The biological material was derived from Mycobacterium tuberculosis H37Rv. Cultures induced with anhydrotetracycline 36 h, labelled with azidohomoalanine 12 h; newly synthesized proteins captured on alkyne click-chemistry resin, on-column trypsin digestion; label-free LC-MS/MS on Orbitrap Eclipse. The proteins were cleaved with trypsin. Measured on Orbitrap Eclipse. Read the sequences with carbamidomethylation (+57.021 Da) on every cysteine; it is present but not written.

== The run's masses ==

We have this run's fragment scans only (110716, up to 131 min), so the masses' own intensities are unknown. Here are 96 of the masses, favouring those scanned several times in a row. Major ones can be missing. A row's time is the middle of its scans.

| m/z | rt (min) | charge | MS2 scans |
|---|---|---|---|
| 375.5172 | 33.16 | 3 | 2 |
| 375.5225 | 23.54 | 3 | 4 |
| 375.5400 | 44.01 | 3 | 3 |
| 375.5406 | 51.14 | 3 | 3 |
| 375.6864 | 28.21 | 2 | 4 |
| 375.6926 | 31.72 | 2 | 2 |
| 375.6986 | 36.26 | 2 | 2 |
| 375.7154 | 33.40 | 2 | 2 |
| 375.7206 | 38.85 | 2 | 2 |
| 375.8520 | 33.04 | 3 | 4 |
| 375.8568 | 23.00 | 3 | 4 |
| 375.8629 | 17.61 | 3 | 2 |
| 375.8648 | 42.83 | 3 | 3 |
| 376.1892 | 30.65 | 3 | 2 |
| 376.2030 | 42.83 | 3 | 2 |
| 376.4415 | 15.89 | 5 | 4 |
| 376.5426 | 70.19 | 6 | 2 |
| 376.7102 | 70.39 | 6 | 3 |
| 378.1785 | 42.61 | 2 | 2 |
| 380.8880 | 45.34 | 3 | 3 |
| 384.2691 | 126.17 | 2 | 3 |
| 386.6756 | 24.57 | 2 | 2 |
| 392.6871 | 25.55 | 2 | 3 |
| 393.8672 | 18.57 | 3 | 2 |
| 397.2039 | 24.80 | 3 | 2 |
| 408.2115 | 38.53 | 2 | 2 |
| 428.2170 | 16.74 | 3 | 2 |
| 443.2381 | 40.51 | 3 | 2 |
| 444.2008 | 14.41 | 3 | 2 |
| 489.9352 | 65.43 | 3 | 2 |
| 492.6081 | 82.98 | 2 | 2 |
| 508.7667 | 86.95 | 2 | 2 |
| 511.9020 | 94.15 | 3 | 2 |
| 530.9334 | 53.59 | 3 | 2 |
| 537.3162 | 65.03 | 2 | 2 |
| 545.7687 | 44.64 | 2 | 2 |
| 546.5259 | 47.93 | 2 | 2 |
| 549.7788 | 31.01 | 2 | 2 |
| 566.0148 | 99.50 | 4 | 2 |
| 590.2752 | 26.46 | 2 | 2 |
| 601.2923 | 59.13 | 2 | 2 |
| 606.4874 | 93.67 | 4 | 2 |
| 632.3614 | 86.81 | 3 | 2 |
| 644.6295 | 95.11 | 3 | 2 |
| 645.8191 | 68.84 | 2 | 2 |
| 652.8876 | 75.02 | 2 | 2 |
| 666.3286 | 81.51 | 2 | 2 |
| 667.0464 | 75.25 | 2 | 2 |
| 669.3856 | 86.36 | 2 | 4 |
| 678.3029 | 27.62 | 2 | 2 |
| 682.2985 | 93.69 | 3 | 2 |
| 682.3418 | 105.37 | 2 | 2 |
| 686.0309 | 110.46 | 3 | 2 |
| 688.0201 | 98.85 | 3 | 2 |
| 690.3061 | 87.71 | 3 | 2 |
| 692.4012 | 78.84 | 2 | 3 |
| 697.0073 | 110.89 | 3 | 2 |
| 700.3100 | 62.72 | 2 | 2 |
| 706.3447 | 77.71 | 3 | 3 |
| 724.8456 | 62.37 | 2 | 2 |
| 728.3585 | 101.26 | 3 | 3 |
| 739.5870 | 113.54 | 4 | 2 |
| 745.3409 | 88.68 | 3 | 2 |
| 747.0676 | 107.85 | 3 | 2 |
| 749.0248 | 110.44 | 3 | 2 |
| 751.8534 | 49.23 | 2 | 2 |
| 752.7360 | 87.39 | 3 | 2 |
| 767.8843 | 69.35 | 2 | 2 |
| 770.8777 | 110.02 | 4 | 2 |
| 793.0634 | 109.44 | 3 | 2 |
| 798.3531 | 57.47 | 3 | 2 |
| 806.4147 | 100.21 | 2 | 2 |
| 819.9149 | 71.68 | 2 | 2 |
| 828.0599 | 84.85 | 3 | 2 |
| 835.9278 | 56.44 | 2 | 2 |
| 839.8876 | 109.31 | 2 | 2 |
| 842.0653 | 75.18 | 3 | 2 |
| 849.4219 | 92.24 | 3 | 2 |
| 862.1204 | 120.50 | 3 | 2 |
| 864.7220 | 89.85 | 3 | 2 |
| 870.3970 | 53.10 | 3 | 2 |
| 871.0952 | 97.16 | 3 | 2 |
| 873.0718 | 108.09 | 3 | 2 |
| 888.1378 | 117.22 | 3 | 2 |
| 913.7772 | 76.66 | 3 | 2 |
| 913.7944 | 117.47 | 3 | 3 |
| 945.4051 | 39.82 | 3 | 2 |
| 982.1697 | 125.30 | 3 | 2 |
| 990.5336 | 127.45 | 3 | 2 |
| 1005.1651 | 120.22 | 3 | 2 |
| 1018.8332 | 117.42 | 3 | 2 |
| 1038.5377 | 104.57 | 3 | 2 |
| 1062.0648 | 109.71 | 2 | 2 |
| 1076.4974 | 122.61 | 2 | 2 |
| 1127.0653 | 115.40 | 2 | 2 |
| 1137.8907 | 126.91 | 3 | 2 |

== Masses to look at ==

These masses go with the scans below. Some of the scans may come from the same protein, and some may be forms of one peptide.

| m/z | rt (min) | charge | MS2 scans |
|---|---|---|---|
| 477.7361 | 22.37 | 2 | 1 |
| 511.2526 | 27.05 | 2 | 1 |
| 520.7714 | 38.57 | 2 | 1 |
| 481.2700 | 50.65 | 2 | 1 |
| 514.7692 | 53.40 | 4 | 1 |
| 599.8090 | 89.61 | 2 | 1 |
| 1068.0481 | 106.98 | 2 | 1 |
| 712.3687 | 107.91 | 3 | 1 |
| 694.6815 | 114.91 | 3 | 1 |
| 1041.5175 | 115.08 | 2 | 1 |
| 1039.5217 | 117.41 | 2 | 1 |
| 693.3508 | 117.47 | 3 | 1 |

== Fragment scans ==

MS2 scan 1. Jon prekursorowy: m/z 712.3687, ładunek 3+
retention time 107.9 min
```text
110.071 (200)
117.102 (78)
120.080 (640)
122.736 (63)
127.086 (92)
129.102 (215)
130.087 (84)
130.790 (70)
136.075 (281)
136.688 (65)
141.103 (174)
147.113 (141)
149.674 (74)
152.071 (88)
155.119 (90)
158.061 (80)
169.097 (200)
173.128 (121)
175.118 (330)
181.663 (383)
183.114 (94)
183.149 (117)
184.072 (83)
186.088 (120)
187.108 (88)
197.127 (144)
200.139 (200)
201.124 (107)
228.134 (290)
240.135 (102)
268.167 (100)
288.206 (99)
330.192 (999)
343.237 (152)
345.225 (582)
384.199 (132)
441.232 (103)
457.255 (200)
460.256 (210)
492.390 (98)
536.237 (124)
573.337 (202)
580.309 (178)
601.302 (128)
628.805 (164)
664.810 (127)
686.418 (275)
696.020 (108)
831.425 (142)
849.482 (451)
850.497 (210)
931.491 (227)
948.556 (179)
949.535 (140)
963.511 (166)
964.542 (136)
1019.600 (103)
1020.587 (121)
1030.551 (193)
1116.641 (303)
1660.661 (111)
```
Fragment ions:
* 175.12 = y1
* 288.21 = y2
* 345.23 = y3
* 460.26 = y4
* 573.34 = y5
* 686.42 = y6
* 849.48 = y7
* 948.56 = y8
* 1019.60 = y9
* 1116.64 = y10
* 228.13 = b2
* 200.14 = a2
* 268.17 = PAV internal
* 120.08 = imm F
* 136.08 = imm Y
Candidate peptides: {"VQFQSGGNNSPAVYLLDGLR": "secure"}

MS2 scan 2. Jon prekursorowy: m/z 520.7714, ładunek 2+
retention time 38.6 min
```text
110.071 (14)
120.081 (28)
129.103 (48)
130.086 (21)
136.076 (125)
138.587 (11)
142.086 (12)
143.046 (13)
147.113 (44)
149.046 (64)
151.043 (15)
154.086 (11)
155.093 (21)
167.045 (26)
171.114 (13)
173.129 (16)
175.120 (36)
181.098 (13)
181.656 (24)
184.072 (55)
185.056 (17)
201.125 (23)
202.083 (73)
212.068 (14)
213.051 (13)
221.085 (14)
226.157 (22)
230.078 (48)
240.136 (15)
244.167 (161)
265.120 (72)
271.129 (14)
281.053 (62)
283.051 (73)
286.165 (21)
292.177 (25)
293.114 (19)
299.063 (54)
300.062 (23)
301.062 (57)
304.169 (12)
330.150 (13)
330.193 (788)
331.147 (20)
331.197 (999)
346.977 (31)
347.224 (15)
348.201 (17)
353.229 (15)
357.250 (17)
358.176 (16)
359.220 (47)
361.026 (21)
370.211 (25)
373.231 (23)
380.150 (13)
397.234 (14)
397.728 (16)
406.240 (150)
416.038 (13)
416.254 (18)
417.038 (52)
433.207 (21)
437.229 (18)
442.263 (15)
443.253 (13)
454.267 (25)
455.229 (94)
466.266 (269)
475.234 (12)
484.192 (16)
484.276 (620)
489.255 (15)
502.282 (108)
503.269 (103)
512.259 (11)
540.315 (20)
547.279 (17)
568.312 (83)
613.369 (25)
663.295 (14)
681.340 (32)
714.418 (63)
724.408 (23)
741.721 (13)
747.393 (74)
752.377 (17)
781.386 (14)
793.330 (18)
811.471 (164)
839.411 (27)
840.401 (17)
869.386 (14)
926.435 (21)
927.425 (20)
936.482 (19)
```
Fragment ions:
* 147.11 = y1
* 244.17 = y2
* 357.25 = y3
* 613.37 = y5
* 714.42 = y6
* 811.47 = y7
* 406.24 = y7++
* 230.08 = b2
* 129.10 = y1-H2O
* 130.09 = y1-NH3
* 226.16 = y2-H2O
* 397.23 = y7-H2O++
* 397.73 = y7-NH3++
* 212.07 = b2-H2O
* 213.05 = b2-NH3
* 202.08 = a2
* 512.26 = p-NH3++
Candidate peptides: {"NDPTQQIPK": "secure"}

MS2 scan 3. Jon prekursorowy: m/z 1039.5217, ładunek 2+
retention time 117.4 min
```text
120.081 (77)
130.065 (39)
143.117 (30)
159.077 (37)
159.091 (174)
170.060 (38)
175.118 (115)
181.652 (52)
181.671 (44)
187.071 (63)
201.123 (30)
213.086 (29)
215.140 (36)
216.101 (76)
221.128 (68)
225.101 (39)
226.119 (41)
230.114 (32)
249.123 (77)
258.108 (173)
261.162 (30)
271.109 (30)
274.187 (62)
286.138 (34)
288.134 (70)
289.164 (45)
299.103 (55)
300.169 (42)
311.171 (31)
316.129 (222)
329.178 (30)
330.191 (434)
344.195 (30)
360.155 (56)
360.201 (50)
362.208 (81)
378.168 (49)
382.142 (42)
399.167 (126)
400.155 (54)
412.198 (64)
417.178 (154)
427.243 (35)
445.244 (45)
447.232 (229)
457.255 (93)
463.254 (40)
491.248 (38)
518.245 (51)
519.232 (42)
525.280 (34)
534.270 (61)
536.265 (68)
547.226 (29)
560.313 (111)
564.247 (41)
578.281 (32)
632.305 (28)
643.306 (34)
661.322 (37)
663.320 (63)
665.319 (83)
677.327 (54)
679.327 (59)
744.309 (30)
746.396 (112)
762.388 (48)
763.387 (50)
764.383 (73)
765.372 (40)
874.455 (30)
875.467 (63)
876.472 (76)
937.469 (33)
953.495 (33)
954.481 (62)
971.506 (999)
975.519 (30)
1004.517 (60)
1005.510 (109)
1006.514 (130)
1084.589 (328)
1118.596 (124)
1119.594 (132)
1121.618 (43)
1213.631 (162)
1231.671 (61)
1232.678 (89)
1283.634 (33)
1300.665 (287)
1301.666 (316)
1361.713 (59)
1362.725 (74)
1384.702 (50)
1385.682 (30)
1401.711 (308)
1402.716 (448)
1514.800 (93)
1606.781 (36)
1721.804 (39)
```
Fragment ions:
* 175.12 = y1
* 289.16 = y2
* 360.20 = y3
* 447.23 = y4
* 560.31 = y5
* 746.40 = y6
* 874.46 = y7
* 971.51 = y8
* 1084.59 = y9
* 1213.63 = y10
* 1300.67 = y11
* 1401.71 = y12
* 1514.80 = y13
* 316.13 = b2
* 417.18 = b3
* 564.25 = b4
* 677.33 = b5
* 953.50 = y8-H2O
* 954.48 = y8-NH3
* 1283.63 = y11-NH3
* 1384.70 = y12-NH3
* 937.47 = y16-H2O++
* 399.17 = b3-H2O
* 288.13 = a2
* 159.08 = SA internal
* 201.12 = LS internal
* 215.14 = LT internal
* 221.13 = TF-CO internal
* 226.12 = PQ internal
* 249.12 = TF internal
* 261.16 = FL internal
* 300.17 = WL internal
* 344.20 = TFL-H2O internal
* 360.16 = ETF-H2O internal
* 362.21 = TFL internal
* 378.17 = ETF internal
* 412.20 = PQW internal
* 463.25 = TFLT internal
* 491.25 = ETFL internal
* 525.28 = LPQW internal
* 120.08 = imm F
* 159.09 = imm W
* 1301.67 = y11 isotope
* 1402.72 = y12 isotope
Candidate peptides: {"WETFLTSELPQWLSANR": "secure"}

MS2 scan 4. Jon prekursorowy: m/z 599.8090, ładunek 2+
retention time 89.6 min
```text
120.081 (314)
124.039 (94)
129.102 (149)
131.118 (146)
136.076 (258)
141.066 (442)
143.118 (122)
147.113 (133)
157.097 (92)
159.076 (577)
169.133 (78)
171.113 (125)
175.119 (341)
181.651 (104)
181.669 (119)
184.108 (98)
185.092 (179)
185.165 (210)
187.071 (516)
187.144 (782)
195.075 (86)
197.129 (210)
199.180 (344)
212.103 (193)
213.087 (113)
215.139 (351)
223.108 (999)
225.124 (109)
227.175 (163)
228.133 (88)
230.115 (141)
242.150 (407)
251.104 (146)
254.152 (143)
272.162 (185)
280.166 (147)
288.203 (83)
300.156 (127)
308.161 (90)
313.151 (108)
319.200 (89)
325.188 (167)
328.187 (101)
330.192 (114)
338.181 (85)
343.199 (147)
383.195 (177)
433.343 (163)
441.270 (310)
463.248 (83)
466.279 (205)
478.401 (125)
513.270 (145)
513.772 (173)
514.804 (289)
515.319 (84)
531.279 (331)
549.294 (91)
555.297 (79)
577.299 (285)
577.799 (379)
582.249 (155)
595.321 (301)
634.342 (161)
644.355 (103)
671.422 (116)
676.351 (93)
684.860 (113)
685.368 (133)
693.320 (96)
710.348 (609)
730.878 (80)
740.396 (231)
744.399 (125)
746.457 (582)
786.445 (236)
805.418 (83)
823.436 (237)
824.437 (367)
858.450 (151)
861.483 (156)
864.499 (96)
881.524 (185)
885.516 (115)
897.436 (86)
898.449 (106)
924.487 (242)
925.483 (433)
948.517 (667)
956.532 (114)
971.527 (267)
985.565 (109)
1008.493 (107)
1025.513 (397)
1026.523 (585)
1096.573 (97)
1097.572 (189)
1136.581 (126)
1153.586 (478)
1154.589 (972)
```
Fragment ions:
* 175.12 = y1
* 288.20 = y2
* 746.46 = y6
* 861.48 = y7
* 948.52 = y8
* 251.10 = b2
* 223.11 = a2
* 120.08 = imm F
* 136.08 = imm Y
Candidate peptides: {"SYSDFPTILR": "secure"}
Looks chimeric with: GELQTIGATTLDEYRK/3 at m/z 598.98, with y1 147.11, b2 187.07, b3 300.16, y3 466.28, y4 595.32, y5 710.35, y6 823.44, y10 1153.59

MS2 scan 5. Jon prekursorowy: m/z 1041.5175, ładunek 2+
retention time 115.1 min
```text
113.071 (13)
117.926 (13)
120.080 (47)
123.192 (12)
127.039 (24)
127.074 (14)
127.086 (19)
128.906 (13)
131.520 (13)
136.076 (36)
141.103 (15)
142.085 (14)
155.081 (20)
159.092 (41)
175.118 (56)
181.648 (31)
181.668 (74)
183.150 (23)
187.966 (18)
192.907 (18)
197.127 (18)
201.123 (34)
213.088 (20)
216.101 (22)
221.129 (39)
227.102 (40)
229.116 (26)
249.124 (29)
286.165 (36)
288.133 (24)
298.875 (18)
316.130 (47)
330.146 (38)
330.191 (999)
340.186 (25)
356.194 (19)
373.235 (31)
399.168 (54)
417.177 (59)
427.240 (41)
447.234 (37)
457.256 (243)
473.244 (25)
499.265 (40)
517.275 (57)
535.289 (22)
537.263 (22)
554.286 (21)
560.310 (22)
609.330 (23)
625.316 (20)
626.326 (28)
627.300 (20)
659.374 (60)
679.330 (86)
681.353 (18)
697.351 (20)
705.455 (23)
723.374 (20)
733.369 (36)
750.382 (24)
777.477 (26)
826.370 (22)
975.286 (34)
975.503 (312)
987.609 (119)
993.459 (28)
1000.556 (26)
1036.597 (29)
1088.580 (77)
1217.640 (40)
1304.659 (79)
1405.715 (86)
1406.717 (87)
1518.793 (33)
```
Relative to scan 3, this peptide measures about 3.99 Da heavier. Recurring here: that scan's b2, b3, y1, y4 and y5. Shifted by that mass: that scan's y6 to 750.38, y8 to 975.50, y9 to 1088.58, y10 to 1217.64, y11 to 1304.66.
Fragment ions:
* 175.12 = y1
* 447.23 = y4
* 560.31 = y5
* 750.38 = y6
* 975.50 = y8
* 1088.58 = y9
* 1217.64 = y10
* 1304.66 = y11
* 1405.72 = y12
* 1518.79 = y13
* 316.13 = b2
* 417.18 = b3
* 733.37 = y6-NH3
* 399.17 = b3-H2O
* 288.13 = a2
* 340.19 = ELP internal
* 120.08 = imm F
* 159.09 = imm W
* 1406.72 = y12 isotope
Candidate peptides: {"WETFLTSELPQW[Trp->Kynurenin]LSANR": "probable"}

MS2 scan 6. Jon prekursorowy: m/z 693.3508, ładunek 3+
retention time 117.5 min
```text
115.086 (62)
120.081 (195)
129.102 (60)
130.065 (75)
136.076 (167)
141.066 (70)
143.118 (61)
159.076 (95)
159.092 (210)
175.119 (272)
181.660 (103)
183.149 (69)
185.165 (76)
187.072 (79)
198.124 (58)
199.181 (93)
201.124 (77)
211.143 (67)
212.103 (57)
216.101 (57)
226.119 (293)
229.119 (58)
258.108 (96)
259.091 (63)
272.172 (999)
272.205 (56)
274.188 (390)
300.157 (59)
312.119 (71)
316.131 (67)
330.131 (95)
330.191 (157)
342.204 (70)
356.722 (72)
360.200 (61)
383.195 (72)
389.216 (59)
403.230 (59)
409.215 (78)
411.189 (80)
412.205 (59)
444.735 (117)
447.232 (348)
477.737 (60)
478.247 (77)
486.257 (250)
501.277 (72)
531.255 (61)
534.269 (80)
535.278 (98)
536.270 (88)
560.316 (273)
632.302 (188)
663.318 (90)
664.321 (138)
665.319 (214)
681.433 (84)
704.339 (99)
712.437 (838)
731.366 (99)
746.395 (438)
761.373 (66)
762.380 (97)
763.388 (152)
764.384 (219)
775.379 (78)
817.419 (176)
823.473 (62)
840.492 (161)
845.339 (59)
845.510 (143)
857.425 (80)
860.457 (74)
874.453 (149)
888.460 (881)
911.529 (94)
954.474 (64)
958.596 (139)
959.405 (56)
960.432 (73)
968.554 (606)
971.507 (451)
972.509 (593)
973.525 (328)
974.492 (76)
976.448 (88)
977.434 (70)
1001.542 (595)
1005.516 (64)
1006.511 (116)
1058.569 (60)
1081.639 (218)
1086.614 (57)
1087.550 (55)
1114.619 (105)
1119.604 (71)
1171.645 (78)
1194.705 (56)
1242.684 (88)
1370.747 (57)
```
The same neutral mass as scan 3, in a different charge state and at about the same time. The peaks in common include that scan's b2, y1, y3, y4, y5, y6, y7 and y8.
Fragment ions:
* 175.12 = y1
* 360.20 = y3
* 447.23 = y4
* 560.32 = y5
* 746.40 = y6
* 874.45 = y7
* 971.51 = y8
* 486.26 = y8++
* 316.13 = b2
* 857.43 = y7-NH3
* 954.47 = y8-NH3
* 976.45 = b8-H2O
* 120.08 = imm F
* 159.09 = imm W
Candidate peptides: {"WETFLTSELPQWLSANR": "secure"}
Looks chimeric with: ADAVDDEELLELVEMEVR/3 at m/z 692.33, with b2 187.07, b3 258.11, y2 274.19, y3 403.23, y4 534.27, y5 663.32, y6 762.38

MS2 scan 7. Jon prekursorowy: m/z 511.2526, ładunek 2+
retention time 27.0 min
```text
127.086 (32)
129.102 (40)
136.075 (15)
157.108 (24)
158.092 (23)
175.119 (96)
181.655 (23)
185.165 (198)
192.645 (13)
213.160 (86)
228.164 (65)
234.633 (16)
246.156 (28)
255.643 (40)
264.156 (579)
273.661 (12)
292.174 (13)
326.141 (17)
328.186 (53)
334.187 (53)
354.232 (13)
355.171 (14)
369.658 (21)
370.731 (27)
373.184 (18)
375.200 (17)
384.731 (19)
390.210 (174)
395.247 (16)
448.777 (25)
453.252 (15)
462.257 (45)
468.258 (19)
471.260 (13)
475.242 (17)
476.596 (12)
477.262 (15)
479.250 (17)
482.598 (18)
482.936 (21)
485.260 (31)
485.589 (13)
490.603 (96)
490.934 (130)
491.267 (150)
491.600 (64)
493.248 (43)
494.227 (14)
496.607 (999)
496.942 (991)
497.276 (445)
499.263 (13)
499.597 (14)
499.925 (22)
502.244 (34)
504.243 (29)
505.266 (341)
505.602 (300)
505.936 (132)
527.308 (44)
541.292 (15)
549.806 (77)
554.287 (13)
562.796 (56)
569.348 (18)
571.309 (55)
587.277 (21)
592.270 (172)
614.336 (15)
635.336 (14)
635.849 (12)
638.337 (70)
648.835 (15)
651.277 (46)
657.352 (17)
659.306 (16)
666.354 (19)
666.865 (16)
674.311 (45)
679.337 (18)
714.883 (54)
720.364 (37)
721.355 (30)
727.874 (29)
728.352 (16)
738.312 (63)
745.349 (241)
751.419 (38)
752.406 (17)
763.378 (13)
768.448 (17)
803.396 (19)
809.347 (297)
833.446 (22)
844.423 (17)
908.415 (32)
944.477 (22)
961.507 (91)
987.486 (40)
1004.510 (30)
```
Fragment ions:
* 175.12 = y1
* 809.35 = y7
* 908.42 = y8
* 213.16 = b2
* 328.19 = b3
* 157.11 = y1-H2O
* 158.09 = y1-NH3
* 185.17 = a2
* 502.24 = p-H2O++
Candidate peptides: {"LVDETTGMR": "outside chance"}

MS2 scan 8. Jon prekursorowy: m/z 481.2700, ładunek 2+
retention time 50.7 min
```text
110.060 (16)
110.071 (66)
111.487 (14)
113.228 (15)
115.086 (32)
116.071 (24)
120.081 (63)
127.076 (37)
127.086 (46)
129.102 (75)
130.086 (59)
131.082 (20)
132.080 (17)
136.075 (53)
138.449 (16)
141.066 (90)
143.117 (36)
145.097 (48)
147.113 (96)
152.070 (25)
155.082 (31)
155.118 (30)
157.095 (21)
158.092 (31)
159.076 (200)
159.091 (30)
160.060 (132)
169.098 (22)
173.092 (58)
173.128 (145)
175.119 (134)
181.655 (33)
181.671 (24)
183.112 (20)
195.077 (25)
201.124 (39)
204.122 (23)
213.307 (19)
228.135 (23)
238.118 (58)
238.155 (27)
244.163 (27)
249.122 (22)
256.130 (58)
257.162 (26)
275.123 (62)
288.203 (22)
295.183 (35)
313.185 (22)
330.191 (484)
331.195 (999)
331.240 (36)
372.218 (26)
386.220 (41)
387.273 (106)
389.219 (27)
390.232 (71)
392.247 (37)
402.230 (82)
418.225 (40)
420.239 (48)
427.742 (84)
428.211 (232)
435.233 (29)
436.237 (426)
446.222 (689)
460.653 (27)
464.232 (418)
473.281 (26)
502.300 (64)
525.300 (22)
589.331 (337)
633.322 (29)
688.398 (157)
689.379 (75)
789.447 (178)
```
Fragment ions:
* 175.12 = y1
* 387.27 = y3
* 502.30 = y4
* 589.33 = y5
* 688.40 = y6
* 789.45 = y7
* 173.09 = b2
* 158.09 = y1-NH3
* 257.16 = y2-NH3
* 386.22 = y7-H2O++
* 155.08 = b2-H2O
* 256.13 = b3-H2O
* 145.10 = a2
Candidate peptides: {"ATTVSDIVR": "secure"}

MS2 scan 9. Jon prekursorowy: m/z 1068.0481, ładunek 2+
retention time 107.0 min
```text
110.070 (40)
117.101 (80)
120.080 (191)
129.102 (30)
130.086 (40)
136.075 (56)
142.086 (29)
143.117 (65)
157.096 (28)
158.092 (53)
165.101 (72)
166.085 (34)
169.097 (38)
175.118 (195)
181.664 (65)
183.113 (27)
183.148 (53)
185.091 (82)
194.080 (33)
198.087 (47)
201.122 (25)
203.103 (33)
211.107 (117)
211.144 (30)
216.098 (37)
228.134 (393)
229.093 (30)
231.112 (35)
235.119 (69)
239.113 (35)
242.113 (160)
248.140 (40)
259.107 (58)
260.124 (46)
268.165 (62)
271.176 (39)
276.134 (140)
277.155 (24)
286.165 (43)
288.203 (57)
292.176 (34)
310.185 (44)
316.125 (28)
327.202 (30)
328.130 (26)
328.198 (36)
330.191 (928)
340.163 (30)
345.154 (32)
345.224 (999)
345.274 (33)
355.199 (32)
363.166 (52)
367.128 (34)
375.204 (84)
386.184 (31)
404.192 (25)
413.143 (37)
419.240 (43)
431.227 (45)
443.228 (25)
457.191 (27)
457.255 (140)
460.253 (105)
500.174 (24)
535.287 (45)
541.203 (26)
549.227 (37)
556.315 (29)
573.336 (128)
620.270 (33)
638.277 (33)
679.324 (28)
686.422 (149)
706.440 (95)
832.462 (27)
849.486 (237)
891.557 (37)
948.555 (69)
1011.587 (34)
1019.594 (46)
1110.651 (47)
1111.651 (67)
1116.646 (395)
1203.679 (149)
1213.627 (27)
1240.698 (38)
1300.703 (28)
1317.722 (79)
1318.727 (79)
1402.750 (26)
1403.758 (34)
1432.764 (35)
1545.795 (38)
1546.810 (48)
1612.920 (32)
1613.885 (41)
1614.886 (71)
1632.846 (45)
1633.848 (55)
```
The same neutral mass as scan 1, at another charge. The peaks in common include that scan's y3, y4, y5, y6, y7, y8, y9 and y10.
Fragment ions:
* 175.12 = y1
* 288.20 = y2
* 345.22 = y3
* 460.25 = y4
* 573.34 = y5
* 686.42 = y6
* 849.49 = y7
* 948.56 = y8
* 1019.59 = y9
* 1116.65 = y10
* 1203.68 = y11
* 1317.72 = y12
* 1545.80 = y15
* 1632.85 = y16
* 228.13 = b2
* 375.20 = b3
* 158.09 = y1-NH3
* 271.18 = y2-NH3
* 328.20 = y3-NH3
* 443.23 = y4-NH3
* 556.32 = y5-NH3
* 832.46 = y7-NH3
* 1300.70 = y12-NH3
* 211.11 = b2-NH3
* 169.10 = PA internal
* 185.09 = SP internal
* 198.09 = QS-H2O internal
* 216.10 = QS internal
* 229.09 = NN internal
* 248.14 = QF-CO internal
* 268.17 = PAV internal
* 276.13 = QF internal
* 277.16 = YL internal
* 316.13 = NNS internal
* 345.15 = FQS-H2O internal
* 355.20 = SPAV internal
* 363.17 = FQS internal
* 404.19 = QFQ internal
* 431.23 = PAVY internal
* 120.08 = imm F
* 136.08 = imm Y
* 1318.73 = y12 isotope
* 1546.81 = y15 isotope
* 1633.85 = y16 isotope
Candidate peptides: {"VQFQSGGNNSPAVYLLDGLR": "secure"}

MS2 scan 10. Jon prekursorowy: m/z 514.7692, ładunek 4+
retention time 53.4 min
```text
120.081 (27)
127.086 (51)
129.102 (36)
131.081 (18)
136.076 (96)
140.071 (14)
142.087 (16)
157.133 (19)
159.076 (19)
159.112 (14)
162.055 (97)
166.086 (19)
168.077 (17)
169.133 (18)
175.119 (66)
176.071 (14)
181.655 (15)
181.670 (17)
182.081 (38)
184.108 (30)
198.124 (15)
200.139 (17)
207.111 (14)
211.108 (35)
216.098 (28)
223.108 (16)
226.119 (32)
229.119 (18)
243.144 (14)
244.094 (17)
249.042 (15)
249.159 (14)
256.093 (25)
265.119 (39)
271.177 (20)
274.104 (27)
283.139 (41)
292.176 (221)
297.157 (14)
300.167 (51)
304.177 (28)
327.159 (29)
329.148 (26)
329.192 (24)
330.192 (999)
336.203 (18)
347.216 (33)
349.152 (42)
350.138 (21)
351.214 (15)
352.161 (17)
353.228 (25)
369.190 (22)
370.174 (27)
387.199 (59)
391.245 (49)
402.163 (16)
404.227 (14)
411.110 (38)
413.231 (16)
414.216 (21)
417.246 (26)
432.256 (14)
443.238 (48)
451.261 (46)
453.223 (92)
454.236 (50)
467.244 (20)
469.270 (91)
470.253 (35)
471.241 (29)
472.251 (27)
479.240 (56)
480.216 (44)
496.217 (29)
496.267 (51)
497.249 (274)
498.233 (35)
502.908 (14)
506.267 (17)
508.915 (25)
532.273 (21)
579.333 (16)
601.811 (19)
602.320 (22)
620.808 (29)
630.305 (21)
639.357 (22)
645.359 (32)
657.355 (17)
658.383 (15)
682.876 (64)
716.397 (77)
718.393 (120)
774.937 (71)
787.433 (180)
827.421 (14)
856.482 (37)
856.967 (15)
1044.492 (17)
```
Fragment ions:
* 175.12 = y1
* 658.38 = y6
* 856.48 = y8
* 639.36 = y12++
* 682.88 = y13++
* 718.39 = y14++
* 774.94 = y15++
* 159.08 = b2
* 274.10 = b3
* 1044.49 = b11
* 329.19 = y3-H2O
* 256.09 = b3-H2O
* 131.08 = a2
* 136.08 = imm Y
Candidate peptides: {"ASDAYLASGAHRPTPTITAR": "probable"}

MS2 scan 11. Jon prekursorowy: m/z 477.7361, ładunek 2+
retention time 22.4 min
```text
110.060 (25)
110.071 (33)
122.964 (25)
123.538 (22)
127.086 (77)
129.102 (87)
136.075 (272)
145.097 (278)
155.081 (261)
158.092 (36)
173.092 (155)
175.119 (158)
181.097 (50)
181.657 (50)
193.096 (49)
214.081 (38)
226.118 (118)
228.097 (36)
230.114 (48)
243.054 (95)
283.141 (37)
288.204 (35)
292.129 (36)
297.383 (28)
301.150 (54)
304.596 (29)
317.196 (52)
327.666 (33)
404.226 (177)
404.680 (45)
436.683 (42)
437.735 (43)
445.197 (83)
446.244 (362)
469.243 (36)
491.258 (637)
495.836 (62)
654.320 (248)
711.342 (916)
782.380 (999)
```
Fragment ions:
* 175.12 = y1
* 317.20 = y3
* 404.23 = y4
* 491.26 = y5
* 654.32 = y6
* 327.67 = y6++
* 711.34 = y7
* 782.38 = y8
* 173.09 = b2
* 301.15 = b4
* 158.09 = y1-NH3
* 155.08 = b2-H2O
* 226.12 = b3-H2O
* 283.14 = b4-H2O
* 145.10 = a2
* 230.11 = TAG internal
* 292.13 = AGY internal
* 136.08 = imm Y
Candidate peptides: {"ATAGYSSAAR": "secure"}

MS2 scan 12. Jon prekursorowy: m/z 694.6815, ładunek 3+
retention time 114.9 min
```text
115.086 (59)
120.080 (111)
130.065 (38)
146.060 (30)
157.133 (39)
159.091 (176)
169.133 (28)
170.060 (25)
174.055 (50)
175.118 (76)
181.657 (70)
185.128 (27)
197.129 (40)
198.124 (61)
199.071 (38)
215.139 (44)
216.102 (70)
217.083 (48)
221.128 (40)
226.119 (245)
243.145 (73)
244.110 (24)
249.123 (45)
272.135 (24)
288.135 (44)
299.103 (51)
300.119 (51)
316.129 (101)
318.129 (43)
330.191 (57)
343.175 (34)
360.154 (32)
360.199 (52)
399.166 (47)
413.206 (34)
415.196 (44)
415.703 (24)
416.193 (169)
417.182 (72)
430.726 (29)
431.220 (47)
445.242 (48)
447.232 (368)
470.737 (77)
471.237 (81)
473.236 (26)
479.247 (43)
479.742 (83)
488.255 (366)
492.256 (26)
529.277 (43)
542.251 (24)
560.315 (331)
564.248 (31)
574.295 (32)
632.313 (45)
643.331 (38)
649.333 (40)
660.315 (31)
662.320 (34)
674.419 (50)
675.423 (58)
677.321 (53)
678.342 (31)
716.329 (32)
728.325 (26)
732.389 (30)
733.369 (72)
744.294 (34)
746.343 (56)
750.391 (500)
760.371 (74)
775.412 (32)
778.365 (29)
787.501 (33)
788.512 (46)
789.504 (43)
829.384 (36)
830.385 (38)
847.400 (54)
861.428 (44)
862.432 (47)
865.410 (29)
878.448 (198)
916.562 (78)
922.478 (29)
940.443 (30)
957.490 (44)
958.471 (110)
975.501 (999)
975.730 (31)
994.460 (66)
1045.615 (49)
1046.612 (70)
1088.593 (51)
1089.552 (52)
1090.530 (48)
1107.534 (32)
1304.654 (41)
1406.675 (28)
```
Same neutral mass as scan 5, in a different charge state and at about the same time. The peaks in common include scan 5's b3, y1, y4, y5, y6, y8, y9 and y11.
Fragment ions:
* 175.12 = y1
* 360.20 = y3
* 447.23 = y4
* 560.32 = y5
* 750.39 = y6
* 878.45 = y7
* 975.50 = y8
* 488.26 = y8++
* 1088.59 = y9
* 1304.65 = y11
* 316.13 = b2
* 417.18 = b3
* 564.25 = b4
* 677.32 = b5
* 865.41 = b7
* 994.46 = b8
* 1107.53 = b9
* 272.14 = y2-NH3
* 343.18 = y3-NH3
* 732.39 = y6-H2O
* 733.37 = y6-NH3
* 861.43 = y7-NH3
* 430.73 = y7-H2O++
* 431.22 = y7-NH3++
* 957.49 = y8-H2O
* 958.47 = y8-NH3
* 479.25 = y8-H2O++
* 479.74 = y8-NH3++
* 399.17 = b3-H2O
* 760.37 = b6-H2O
* 847.40 = b7-H2O
* 288.14 = a2
* 649.33 = a5
* 197.13 = LT-H2O internal
* 198.12 = PQ-CO internal
* 199.07 = SE-H2O internal
* 215.14 = LT internal
* 217.08 = SE internal
* 221.13 = TF-CO internal
* 226.12 = PQ internal
* 249.12 = TF internal
* 300.12 = TSE-H2O internal
* 318.13 = TSE internal
* 416.19 = PQW[Trp->Kynurenin] internal
* 529.28 = LPQW[Trp->Kynurenin] internal
* 120.08 = imm F
* 159.09 = imm W
* 862.43 = y7-NH3 isotope
Candidate peptides: {"WETFLTSELPQW[Trp->Kynurenin]LSANR": "probable"}

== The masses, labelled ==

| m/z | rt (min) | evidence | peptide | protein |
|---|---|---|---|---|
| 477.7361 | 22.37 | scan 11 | ATAGYSSAAR | Uncharacterized protein (O07428) |
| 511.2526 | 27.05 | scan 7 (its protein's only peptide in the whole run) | LVDETTGMR (only a guess) | UTP--glucose-1-phosphate uridylyltransferase (A0ABD4Q4J9), if the peptide is right (rests on one peptide) |
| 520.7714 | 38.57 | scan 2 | NDPTQQIPK | fbpB |
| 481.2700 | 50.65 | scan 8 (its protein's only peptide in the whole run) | ATTVSDIVR | Possible transcriptional regulatory protein (P96812) (rests on one peptide) |
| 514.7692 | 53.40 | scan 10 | ASDAYLASGAHRPTPTITAR | Uncharacterized protein (O07428) |
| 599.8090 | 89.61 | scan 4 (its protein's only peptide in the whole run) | SYSDFPTILR | Metallo-beta-lactamase domain-containing protein (O53534) (rests on one peptide) |
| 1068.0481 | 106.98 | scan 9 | VQFQSGGNNSPAVYLLDGLR | fbpB |
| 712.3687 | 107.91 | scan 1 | VQFQSGGNNSPAVYLLDGLR | fbpB |
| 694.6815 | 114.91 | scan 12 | WETFLTSELPQW[Trp->Kynurenin]LSANR | fbpB |
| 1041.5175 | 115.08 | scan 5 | WETFLTSELPQW[Trp->Kynurenin]LSANR | fbpB |
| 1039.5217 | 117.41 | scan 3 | WETFLTSELPQWLSANR | fbpB |
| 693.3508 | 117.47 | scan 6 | WETFLTSELPQWLSANR | fbpB |

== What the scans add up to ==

- Scans 1, 2, 3, 5, 6, 9 and 12: 3 peptides of Diacylglycerol acyltransferase/mycolyltransferase Ag85B (fbpB, P9WQP1). These scans cover residues 64-83, 137-153 and 231-239 of its 325 residues.
- Scans 10 and 11: 2 peptides of Uncharacterized protein (Rv0184, O07428). These scans cover residues 128-147 and 213-222 of its 249 residues.